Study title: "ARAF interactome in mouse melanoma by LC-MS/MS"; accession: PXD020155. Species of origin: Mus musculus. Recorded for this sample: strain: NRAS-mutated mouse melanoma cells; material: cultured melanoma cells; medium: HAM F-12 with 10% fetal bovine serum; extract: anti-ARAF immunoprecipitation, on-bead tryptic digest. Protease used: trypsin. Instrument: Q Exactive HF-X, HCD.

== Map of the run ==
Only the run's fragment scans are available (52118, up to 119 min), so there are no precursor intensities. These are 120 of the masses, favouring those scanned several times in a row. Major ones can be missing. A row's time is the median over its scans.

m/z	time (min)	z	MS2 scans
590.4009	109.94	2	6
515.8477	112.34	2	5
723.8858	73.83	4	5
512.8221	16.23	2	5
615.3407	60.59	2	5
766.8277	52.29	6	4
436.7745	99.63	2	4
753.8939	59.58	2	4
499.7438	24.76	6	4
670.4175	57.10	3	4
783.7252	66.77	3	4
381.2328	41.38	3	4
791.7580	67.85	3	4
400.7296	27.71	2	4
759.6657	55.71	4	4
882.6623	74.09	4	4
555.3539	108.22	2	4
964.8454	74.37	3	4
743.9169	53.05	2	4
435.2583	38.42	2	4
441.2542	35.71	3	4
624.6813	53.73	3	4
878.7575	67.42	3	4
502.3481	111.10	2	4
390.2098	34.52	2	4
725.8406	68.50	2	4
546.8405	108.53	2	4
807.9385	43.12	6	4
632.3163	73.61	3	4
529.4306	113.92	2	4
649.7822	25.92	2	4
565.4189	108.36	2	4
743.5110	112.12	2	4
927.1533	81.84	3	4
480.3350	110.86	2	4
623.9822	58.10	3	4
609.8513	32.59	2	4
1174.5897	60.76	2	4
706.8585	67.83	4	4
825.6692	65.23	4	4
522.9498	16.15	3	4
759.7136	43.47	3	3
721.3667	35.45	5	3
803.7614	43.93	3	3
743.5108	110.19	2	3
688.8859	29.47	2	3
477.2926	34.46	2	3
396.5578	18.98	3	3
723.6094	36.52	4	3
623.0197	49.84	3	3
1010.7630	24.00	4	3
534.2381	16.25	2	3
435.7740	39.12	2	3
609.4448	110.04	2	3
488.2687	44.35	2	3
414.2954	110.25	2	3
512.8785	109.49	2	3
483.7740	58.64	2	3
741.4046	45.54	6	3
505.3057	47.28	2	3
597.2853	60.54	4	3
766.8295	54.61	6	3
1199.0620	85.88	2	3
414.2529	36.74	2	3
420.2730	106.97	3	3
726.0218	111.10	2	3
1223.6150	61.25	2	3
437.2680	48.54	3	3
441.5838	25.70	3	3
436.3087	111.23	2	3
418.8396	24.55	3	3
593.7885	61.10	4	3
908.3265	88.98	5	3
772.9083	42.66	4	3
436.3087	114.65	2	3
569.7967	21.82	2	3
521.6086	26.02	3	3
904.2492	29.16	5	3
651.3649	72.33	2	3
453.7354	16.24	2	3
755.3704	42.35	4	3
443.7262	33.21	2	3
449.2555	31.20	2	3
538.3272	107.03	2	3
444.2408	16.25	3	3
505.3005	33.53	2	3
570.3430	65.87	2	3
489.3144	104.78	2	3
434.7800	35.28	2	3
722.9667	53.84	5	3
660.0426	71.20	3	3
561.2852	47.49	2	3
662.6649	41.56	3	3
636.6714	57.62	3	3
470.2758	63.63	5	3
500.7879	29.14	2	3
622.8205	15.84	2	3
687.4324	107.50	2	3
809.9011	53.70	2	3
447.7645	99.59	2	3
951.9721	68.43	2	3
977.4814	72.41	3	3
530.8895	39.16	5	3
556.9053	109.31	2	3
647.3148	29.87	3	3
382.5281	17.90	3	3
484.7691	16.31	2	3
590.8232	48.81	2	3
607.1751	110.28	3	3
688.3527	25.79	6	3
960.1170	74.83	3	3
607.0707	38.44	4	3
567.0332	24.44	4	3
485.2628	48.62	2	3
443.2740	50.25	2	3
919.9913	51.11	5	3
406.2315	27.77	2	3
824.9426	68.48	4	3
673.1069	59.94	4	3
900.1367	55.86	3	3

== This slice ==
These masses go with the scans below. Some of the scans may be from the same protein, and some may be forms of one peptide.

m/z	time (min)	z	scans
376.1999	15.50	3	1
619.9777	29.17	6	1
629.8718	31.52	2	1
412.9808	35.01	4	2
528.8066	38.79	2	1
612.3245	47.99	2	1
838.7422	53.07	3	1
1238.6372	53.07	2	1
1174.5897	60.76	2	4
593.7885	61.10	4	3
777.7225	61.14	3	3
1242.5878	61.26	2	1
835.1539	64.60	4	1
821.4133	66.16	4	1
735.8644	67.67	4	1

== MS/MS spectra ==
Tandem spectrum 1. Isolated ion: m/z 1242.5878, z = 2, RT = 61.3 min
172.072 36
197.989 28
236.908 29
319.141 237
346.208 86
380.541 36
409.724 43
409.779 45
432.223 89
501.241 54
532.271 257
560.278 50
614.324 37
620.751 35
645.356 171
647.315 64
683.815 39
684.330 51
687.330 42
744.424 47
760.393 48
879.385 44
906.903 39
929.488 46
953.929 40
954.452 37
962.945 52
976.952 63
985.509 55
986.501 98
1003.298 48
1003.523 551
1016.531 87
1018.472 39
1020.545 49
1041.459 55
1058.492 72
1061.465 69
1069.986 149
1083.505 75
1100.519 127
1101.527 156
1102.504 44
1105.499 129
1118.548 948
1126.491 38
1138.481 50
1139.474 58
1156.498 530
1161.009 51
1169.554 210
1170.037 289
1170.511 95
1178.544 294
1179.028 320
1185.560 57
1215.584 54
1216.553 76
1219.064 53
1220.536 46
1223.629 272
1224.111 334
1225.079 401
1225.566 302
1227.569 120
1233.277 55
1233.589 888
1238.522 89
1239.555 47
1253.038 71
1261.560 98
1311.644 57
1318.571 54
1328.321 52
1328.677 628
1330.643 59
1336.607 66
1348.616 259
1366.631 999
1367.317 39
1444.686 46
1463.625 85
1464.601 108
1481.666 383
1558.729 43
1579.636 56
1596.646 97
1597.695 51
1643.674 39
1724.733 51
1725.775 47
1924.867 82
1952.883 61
Best hit: no peptide assigned

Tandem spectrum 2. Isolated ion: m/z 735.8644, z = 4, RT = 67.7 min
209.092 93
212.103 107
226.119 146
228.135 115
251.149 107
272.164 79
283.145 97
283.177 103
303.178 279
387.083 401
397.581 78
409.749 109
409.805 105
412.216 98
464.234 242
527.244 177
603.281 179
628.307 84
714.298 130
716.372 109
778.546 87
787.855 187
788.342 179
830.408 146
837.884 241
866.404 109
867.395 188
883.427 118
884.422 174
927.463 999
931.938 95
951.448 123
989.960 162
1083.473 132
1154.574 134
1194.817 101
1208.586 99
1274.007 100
Best hit: no peptide assigned

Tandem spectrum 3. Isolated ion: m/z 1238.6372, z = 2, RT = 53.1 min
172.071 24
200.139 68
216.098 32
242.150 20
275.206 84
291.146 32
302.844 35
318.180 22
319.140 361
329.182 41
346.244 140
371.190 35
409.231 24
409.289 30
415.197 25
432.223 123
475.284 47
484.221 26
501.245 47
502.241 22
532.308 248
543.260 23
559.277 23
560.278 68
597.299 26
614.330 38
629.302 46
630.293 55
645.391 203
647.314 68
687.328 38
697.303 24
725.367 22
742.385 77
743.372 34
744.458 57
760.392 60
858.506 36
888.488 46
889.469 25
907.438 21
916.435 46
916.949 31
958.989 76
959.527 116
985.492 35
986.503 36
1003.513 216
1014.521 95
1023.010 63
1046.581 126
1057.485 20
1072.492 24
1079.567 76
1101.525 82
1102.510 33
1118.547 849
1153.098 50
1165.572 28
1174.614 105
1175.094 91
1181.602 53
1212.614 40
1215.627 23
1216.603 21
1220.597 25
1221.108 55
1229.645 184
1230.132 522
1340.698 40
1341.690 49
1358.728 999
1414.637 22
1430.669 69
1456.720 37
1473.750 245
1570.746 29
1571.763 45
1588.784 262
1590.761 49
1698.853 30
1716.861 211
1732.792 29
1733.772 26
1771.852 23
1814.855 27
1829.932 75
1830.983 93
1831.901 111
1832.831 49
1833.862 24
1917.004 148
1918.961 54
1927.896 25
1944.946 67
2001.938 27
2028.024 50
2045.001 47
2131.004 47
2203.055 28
Best hit: NGFIQSLKDDPSQSTNVLGEAKK
Estimated confidence: 99%
Annotated peaks:
172.071	b2+
200.139	int. AK
216.098	int. QS
242.150	int. IQ
275.206	y2+
291.146	a3+
318.180	int. GFI
319.140	b3+
329.182	int. IQS
346.244	y3+
371.190	int. LGEA
415.197	b4-NH3+
432.223	b4+
475.284	y4+
532.308	y5+
543.260	b5-NH3+
560.278	b5+
629.302	b6-H2O+
630.293	b6-NH3+
645.391	y6+
647.314	b6+
742.385	b7-H2O+
743.372	b7-NH3+
744.458	y7+
760.392	b7+
858.506	y8+
888.488	b8+
907.438	b17-H2O++
916.435	b17++
958.989	y18++
959.527	y9+
985.492	b9-H2O+
986.503	b9-NH3+
1003.513	b9+
1014.521	y19-NH3++
1023.010	y19++
1046.581	y10+
1057.485	b20-NH3++
1079.567	y20++
1101.525	b21++
1118.547	b10+
1153.098	y21++
1165.572	b22++
1174.614	y11+
1181.602	y22++
1229.645	precursor-H2O++
1230.132	precursor-NH3++
1340.698	y13-H2O+
1341.690	y13-NH3+
1358.728	y13+
1430.669	b13+
1456.720	y14-NH3+
1473.750	y14+
1570.746	y15-H2O+
1571.763	y15-NH3+
1588.784	y15+
1698.853	y16-H2O+
1716.861	y16+
1732.792	b16+
1814.855	b17-NH3+
1829.932	y17+
1831.901	b17+
1917.004	y18+
1927.896	b18-NH3+
1944.946	b18+
2001.938	b19+
2028.024	y19-NH3+
2045.001	y19+
2131.004	b20+

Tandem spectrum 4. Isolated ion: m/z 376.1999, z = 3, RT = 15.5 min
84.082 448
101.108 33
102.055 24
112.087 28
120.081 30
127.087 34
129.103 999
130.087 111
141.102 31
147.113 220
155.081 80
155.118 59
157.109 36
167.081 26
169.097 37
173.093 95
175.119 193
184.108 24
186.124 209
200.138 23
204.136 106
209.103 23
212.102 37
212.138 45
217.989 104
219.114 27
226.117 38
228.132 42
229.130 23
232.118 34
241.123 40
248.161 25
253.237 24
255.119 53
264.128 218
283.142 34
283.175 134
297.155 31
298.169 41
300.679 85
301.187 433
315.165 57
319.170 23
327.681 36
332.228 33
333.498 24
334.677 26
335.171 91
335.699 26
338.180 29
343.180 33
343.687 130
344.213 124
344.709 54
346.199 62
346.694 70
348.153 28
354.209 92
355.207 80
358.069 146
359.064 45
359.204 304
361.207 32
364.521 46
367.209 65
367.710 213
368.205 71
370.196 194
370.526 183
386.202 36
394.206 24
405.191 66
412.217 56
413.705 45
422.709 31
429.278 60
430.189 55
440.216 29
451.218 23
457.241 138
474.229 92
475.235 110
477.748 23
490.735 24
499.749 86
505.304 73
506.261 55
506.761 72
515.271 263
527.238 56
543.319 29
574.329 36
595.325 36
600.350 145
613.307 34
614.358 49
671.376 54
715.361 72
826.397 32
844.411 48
Best hit: PGKEDGNKPGK
Estimated confidence: 99%
Annotated peaks:
84.082	K-NH3 immonium
101.108	K immonium
102.055	E immonium
127.087	a2+
129.103	y1-H2O+
130.087	y1-NH3+
147.113	y1+
155.081	b2+
186.124	y2-H2O+
204.136	y2+
255.119	b5-H2O++
264.128	b5++
283.175	b3+
297.155	int. GKE-H2O
300.679	y6++
301.187	y3+
315.165	int. GKE
370.196	precursor-H2O+++
370.526	precursor-NH3+++
394.206	b4-H2O+
405.191	b8-NH3++
412.217	b4+
413.705	b8++
422.709	y8++
429.278	y4+
430.189	int. GKED
477.748	y9-H2O++
490.735	b10++
506.261	y10-H2O++
506.761	y10-NH3++
515.271	y10++
527.238	b5+
543.319	y5+
600.350	y6+
715.361	y7+
826.397	b8+
844.411	y8+

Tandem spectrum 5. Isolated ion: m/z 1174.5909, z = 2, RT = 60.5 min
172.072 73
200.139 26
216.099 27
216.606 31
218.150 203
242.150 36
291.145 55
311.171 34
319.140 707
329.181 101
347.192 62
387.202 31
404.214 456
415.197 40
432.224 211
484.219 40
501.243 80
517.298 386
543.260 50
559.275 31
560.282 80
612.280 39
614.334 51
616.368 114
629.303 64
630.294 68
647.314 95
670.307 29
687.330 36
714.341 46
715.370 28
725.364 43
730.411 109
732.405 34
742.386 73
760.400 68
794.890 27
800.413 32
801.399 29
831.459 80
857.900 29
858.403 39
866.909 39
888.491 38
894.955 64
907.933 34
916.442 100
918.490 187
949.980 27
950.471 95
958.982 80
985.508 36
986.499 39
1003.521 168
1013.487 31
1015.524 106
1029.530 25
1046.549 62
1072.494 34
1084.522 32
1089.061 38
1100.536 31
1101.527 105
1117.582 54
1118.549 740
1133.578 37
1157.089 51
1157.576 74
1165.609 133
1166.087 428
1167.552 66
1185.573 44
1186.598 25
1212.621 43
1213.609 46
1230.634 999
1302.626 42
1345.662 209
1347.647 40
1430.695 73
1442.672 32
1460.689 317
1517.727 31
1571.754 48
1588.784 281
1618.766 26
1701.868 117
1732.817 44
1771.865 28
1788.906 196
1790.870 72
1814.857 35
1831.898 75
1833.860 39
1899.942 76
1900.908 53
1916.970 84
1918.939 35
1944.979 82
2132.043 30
Relative to scan 3, the neutral mass is about 128.09 Da lighter. Recurring here: that scan's b8+, b9+, b10+, b13+, b16+, b17+, b17++ and b18+. Shifted by that mass: scan 3's y3+ to 218.150 (y2+ here), y4+ to 347.192 (y3+ here), y5+ to 404.214 (y4+ here), y6+ to 517.298 (y5+ here), y7+ to 616.368 (y6+ here).
Best hit: NGFIQSLKDDPSQSTNVLGEAK
Estimated confidence: 99%
Annotated peaks:
172.072	b2+
200.139	y2-H2O+
216.099	int. QS
218.150	y2+
242.150	int. IQ
291.145	a3+
319.140	b3+
329.181	y3-H2O+
347.192	y3+
404.214	y4+
415.197	b4-NH3+
432.224	b4+
517.298	y5+
543.260	b5-NH3+
560.282	b5+
616.368	y6+
629.303	b6-H2O+
630.294	b6-NH3+
647.314	b6+
730.411	y7+
732.405	a7+
742.386	b7-H2O+
760.400	b7+
794.890	y15++
831.459	y8+
857.900	b16-H2O++
858.403	b16-NH3++
866.909	b16++
888.491	b8+
894.955	y17++
907.933	b17-NH3++
916.442	b17++
918.490	y9+
949.980	y18-H2O++
950.471	y18-NH3++
958.982	y18++
985.508	b9-H2O+
986.499	b9-NH3+
1003.521	b9+
1015.524	y19++
1029.530	y10-NH3+
1046.549	y10+
1089.061	y20++
1100.536	b10-H2O+
1118.549	b10+
1133.578	y11+
1166.087	precursor-NH3++
1212.621	y12-H2O+
1213.609	y12-NH3+
1230.634	y12+
1302.626	b12+
1345.662	y13+
1430.695	b13+
1442.672	y14-H2O+
1460.689	y14+
1517.727	b14+
1571.754	y15-NH3+
1588.784	y15+
1618.766	b15+
1701.868	y16+
1732.817	b16+
1771.865	y17-NH3+
1788.906	y17+
1814.857	b17-NH3+
1831.898	b17+
1899.942	y18-NH3+
1916.970	y18+
1944.979	b18+

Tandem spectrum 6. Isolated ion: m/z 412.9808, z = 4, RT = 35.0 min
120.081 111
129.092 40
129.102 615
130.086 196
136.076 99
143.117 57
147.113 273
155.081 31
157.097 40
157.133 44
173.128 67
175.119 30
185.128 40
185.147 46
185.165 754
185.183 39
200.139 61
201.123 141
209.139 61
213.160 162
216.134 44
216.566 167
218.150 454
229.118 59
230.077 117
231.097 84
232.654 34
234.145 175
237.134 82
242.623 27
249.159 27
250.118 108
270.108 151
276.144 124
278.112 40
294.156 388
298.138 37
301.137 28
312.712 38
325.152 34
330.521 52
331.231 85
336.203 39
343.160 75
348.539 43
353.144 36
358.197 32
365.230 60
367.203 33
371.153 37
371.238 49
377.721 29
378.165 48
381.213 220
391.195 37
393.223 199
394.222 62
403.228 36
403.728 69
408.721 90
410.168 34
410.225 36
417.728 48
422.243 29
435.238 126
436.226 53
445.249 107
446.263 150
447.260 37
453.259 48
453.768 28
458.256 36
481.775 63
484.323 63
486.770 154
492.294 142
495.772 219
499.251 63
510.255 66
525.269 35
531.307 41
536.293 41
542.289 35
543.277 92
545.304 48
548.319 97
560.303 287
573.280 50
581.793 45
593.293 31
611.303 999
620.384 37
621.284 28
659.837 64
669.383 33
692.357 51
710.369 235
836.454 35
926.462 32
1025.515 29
Best hit: GVHVVKPGDTVNDIAK
Estimated confidence: 99%
Annotated peaks:
129.102	a2+
130.086	y1-NH3+
147.113	y1+
157.097	b2+
200.139	y2-H2O+
201.123	y2-NH3+
218.150	y2+
270.108	int. PGD
276.144	b3-H2O+
294.156	b3+
331.231	y3+
336.203	int. VHV
343.160	int. NDI
365.230	a4+
371.153	int. PGDT
393.223	b4+
408.721	precursor-NH3++++
445.249	b9++
446.263	y4+
486.770	b10-H2O++
492.294	b5+
495.772	b10++
536.293	b11-H2O++
542.289	y5-H2O+
543.277	y5-NH3+
545.304	b11++
560.303	y5+
620.384	b6+
659.837	b13++
669.383	y13-H2O++

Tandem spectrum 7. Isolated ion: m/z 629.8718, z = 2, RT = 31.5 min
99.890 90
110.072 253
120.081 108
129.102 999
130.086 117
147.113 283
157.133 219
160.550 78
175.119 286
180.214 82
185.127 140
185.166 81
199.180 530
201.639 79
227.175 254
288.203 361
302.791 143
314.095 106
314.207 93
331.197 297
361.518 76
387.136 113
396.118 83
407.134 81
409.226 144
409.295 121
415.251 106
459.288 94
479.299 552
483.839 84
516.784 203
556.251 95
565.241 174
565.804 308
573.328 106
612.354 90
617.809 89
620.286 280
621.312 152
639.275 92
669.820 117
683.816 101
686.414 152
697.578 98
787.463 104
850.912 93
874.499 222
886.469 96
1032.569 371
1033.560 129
Best hit: LLSASTGGLKPSK
Estimated confidence: 99%
Annotated peaks:
129.102	y1-H2O+
130.086	y1-NH3+
147.113	y1+
199.180	a2+
227.175	b2+
314.207	b3+
331.197	y3+
459.288	y4+
516.784	y11++
573.328	b6+
686.414	y7+
787.463	y8+
874.499	y9+
1032.569	y11+

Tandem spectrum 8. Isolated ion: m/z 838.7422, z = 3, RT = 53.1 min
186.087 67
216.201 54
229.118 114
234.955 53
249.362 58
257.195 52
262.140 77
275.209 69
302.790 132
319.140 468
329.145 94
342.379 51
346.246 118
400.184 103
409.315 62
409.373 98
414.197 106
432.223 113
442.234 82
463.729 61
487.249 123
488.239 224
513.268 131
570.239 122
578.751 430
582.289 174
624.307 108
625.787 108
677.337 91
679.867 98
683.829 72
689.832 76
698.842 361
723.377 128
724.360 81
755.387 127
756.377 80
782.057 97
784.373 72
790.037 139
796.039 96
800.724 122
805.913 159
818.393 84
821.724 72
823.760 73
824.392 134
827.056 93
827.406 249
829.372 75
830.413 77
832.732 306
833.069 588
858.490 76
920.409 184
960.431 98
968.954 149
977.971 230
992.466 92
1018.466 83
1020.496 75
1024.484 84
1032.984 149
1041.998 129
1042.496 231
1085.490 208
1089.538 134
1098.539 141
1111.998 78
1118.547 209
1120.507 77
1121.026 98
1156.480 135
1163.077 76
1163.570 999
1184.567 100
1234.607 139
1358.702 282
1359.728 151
Best hit: NGFIQSLKDDPSQSTNVLGEAKK and a calcium ion in place of two protons (+37.947 Da), position not fixed by the fragments
Estimated confidence: 40%
Annotated peaks:
257.195	y2-H2O+
275.209	y2+
319.140	b3+
346.246	y3+
400.184	int. PSQS
432.223	b4+
570.239	b10-NH3++
578.751	b10++
679.867	y13++
800.724	y22+++
832.732	precursor-H2O+++
833.069	precursor-NH3+++
858.490	y8+
968.954	y18-H2O++
977.971	y18++
1032.984	y19-H2O++
1041.998	y19++
1042.496	y19++ 13C
1089.538	y20-H2O++
1098.539	y20++
1111.998	b21-NH3++
1120.507	b21++
1156.480	b10+
1163.077	y21-H2O++
1163.570	y21-NH3++
1184.567	b22++
1358.702	y13+

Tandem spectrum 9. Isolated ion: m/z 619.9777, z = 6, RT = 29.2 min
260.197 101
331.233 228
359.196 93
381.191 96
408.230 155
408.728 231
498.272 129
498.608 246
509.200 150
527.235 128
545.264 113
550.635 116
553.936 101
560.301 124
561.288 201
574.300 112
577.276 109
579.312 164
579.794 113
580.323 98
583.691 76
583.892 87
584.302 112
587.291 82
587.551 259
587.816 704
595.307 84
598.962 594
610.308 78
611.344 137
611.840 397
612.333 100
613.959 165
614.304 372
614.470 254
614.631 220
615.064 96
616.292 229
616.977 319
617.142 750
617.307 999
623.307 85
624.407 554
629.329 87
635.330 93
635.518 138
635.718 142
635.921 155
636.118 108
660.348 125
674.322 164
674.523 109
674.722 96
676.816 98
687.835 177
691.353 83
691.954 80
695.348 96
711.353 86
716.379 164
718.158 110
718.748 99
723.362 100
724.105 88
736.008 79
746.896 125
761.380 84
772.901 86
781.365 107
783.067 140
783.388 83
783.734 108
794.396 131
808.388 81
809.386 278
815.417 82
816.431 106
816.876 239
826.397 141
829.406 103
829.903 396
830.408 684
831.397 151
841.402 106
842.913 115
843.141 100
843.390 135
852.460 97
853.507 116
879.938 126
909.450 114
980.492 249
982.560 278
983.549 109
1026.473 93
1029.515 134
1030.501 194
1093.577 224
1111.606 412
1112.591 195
Best hit: EDGNKPGKEDGNKPGKEDGNGVHVVKPGDTVNDIAK
Estimated confidence: 60%
Annotated peaks:
331.233	y3+
498.272	y14+++
560.301	y5+
579.312	y11++
616.977	precursor-H2O^6
617.142	precursor-NH3^6
617.307	precursor-NH3^6 13C
746.896	y14++
808.388	b8-H2O+
809.386	b8-NH3+
816.431	y16-NH3++
826.397	b8+
1029.515	y10+
Further peaks fit a co-eluting peptide: KEETQPPVALK [z=2] - y2+ 260.197, b5+ 616.292, y6+ 624.407, y8+ 853.507, b9+ 980.492, b10+ 1093.577

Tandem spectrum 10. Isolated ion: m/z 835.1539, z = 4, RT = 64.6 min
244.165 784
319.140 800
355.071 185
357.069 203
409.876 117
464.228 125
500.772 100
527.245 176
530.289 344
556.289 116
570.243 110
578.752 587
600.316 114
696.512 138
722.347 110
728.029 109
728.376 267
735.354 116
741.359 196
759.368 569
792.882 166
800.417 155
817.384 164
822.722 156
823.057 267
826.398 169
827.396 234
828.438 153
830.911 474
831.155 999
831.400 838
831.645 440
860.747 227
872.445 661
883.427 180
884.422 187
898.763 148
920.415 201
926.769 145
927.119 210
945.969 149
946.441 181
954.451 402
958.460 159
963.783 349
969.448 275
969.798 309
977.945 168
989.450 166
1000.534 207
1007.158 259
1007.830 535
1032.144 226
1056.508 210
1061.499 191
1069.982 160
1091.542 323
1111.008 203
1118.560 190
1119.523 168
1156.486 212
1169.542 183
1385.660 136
Best hit: NGFIQSLKDDPSQSANVLGEAQKLNDSQAPK, carrying a calcium ion in place of two protons (+37.947 Da) at an undetermined site
Estimated confidence: 40%
Annotated peaks:
244.165	y2+
319.140	b3+
500.772	y9++
530.289	y5+
556.289	y10-NH3++
570.243	b10-NH3++
578.752	b10++
600.316	y11++
728.029	y21+++
741.359	y7-H2O+
759.368	y7+
817.384	y23+++
822.722	b23+++
823.057	b23+++ 13C
830.911	precursor-NH3++++
831.155	precursor-NH3++++ 13C
831.400	precursor-NH3++++ 13C2
831.645	precursor-NH3++++ 13C3
872.445	y8+
920.415	b17++
926.769	y26+++
969.448	y27+++
1000.534	y9+
1007.158	y28+++
1032.144	b29+++
1069.982	b20++
1091.542	y21++
1156.486	b10+
1169.542	b22++

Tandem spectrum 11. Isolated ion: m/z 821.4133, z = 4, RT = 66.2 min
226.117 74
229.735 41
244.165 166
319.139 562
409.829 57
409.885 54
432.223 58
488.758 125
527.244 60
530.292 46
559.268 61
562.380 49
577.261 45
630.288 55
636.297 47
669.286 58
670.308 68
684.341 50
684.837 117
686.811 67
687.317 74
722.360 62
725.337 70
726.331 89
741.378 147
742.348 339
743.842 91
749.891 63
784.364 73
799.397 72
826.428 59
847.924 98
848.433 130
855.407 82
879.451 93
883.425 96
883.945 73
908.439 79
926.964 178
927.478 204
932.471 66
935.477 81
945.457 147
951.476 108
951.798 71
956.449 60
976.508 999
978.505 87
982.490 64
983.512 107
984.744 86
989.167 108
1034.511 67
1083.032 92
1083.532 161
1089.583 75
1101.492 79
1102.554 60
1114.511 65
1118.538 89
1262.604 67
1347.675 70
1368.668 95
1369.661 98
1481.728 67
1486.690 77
Best hit: not identified

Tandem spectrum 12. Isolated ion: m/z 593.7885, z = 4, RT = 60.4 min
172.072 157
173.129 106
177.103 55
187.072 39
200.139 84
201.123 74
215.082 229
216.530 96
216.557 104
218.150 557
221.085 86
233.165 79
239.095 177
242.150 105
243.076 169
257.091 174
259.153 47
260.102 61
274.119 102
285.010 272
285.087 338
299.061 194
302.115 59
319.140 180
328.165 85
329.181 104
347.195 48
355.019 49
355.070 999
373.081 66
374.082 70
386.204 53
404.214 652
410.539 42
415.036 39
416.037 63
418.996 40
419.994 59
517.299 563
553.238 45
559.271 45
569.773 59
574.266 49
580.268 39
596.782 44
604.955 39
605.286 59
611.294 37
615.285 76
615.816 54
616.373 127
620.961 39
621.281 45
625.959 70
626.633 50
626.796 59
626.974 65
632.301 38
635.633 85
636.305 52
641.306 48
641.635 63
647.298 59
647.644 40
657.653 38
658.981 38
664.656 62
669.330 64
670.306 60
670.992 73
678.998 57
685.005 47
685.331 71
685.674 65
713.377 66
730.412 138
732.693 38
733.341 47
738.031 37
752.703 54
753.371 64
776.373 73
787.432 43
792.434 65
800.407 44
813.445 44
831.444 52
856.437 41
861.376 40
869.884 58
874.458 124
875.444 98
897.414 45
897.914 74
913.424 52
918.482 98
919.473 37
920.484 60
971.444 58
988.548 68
Compared with scan 5, this peptide measures about 23.96 Da heavier. Recurring here: scan 5's y2+, y3+, y4+, y5+, y6+, y7+, y8+ and y9+.
Best hit: NGFIQSLKDDPSQSTNVLGEAK with an aluminium ion in place of three protons (+23.958 Da); the site is not settled
Estimated confidence: 90%
Annotated peaks:
172.072	b2+
200.139	y2-H2O+
201.123	y2-NH3+
218.150	y2+
259.153	y5++
302.115	b3-NH3+
319.140	b3+
329.181	y3-H2O+
347.195	y3+
386.204	y4-H2O+
404.214	y4+
517.299	y5+
604.955	y17+++
605.286	y17+++ 13C
615.816	y12++
616.373	y6+
647.644	y18+++
685.331	y19+++
713.377	y7-NH3+
730.412	y7+
753.371	y21+++
813.445	y8-H2O+
831.444	y8+
869.884	b16-H2O++
897.914	y17-H2O++
918.482	y9+

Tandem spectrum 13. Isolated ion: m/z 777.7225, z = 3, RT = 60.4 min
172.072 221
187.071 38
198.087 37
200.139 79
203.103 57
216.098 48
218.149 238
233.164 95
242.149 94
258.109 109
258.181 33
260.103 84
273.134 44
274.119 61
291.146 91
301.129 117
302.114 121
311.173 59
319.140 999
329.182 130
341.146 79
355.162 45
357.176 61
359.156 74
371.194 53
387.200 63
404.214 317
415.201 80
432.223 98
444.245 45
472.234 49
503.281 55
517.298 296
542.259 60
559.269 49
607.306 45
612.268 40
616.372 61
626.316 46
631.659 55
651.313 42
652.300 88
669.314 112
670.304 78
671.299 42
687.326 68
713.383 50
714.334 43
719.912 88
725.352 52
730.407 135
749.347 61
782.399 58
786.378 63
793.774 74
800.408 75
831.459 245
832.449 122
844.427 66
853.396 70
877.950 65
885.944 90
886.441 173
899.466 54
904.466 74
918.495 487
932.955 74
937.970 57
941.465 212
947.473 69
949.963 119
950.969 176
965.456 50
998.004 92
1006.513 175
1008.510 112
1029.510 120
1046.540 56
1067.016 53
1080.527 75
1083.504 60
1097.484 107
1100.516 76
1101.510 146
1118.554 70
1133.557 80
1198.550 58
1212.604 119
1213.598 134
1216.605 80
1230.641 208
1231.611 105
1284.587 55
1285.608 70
Best hit: not identified

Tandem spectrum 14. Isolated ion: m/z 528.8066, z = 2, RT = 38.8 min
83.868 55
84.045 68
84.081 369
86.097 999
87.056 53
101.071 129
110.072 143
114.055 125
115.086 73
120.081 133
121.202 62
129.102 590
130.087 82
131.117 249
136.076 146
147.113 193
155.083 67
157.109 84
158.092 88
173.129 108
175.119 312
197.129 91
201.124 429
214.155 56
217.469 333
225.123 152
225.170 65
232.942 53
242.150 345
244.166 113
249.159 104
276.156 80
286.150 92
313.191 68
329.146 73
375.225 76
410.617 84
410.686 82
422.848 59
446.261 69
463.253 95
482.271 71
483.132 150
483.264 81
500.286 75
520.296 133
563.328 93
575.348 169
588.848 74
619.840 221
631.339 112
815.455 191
Best hit: LQALNAAVEK
Estimated confidence: 99%
Annotated peaks:
84.045	E-H2O immonium
84.081	K-NH3 immonium
86.097	L/I immonium
87.056	N immonium
101.071	Q immonium
129.102	y1-H2O+
130.087	y1-NH3+
147.113	y1+
214.155	a2+
225.123	b2-NH3+
242.150	b2+
276.156	y2+
313.191	b3+
375.225	y3+
446.261	y4+
463.253	y9-H2O++
520.296	precursor-NH3++
631.339	y6+
815.455	y8+

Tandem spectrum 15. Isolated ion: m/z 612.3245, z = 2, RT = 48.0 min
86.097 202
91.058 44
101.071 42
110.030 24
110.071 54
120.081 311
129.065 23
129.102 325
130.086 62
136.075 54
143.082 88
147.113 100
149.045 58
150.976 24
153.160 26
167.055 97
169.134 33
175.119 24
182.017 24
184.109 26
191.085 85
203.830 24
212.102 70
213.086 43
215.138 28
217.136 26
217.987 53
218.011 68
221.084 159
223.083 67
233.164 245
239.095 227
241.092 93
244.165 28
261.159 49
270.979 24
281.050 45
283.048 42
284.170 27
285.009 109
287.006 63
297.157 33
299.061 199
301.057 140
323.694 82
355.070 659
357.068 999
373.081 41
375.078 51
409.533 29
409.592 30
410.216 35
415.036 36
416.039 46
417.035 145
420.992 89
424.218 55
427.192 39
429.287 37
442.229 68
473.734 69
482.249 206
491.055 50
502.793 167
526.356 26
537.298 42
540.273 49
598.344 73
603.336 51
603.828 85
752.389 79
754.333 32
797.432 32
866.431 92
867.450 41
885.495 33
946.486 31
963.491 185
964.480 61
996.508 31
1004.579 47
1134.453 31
Best hit: FLPNSQLNYK
Estimated confidence: 99%
Annotated peaks:
86.097	L/I immonium
101.071	Q immonium
120.081	F immonium
129.102	y1-H2O+
130.086	y1-NH3+
136.075	Y immonium
147.113	y1+
233.164	a2+
261.159	b2+
424.218	y3+
427.192	int. PNSQ
473.734	y8-NH3++
482.249	y8++
537.298	y4+
540.273	int. PNSQL
752.389	y6+
866.431	y7+
963.491	y8+

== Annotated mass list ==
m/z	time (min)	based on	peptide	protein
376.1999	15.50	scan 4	PGKEDGNKPGK	spa of Staphylococcus aureus, a contaminant
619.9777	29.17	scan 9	EDGNKPGKEDGNKPGKEDGNGVHVVKPGDTVNDIAK (uncertain)	spa of Staphylococcus aureus, a contaminant, if the peptide is right
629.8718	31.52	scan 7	LLSASTGGLKPSK	Specc1
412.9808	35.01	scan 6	GVHVVKPGDTVNDIAK	spa of Staphylococcus aureus, a contaminant
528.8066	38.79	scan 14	LQALNAAVEK	Gas8
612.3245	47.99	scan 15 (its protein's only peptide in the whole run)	FLPNSQLNYK	Spata2 (rests on one peptide)
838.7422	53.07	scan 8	NGFIQSLKDDPSQSTNVLGEAKK and a calcium ion in place of two protons (+37.947 Da), position not fixed by the fragments (only a guess)	spa of Staphylococcus aureus, a contaminant, if the peptide is right
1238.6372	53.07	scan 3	NGFIQSLKDDPSQSTNVLGEAKK	spa of Staphylococcus aureus, a contaminant
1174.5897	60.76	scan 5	NGFIQSLKDDPSQSTNVLGEAK	spa of Staphylococcus aureus, a contaminant
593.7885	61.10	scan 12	NGFIQSLKDDPSQSTNVLGEAK, carrying an aluminium ion in place of three protons (+23.958 Da) at an undetermined site	spa of Staphylococcus aureus, a contaminant
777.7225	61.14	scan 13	unassigned	-
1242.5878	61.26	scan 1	unassigned	-
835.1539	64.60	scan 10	NGFIQSLKDDPSQSANVLGEAQKLNDSQAPK with a calcium ion in place of two protons (+37.947 Da) (unlocalised) (only a guess)	spa of Staphylococcus aureus, a contaminant, if the peptide is right
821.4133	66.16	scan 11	unassigned	-
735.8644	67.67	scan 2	unassigned	-

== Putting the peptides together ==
- Scans 3, 4, 5, 6 and 12: 4 peptides of Immunoglobulin G-binding protein A (spa, P38507, Staphylococcus aureus), a common contaminant. These scans cover residues 123-145, 334-344 and 413-428 of its 508 residues. Scans 8, 9 and 10 may belong here too.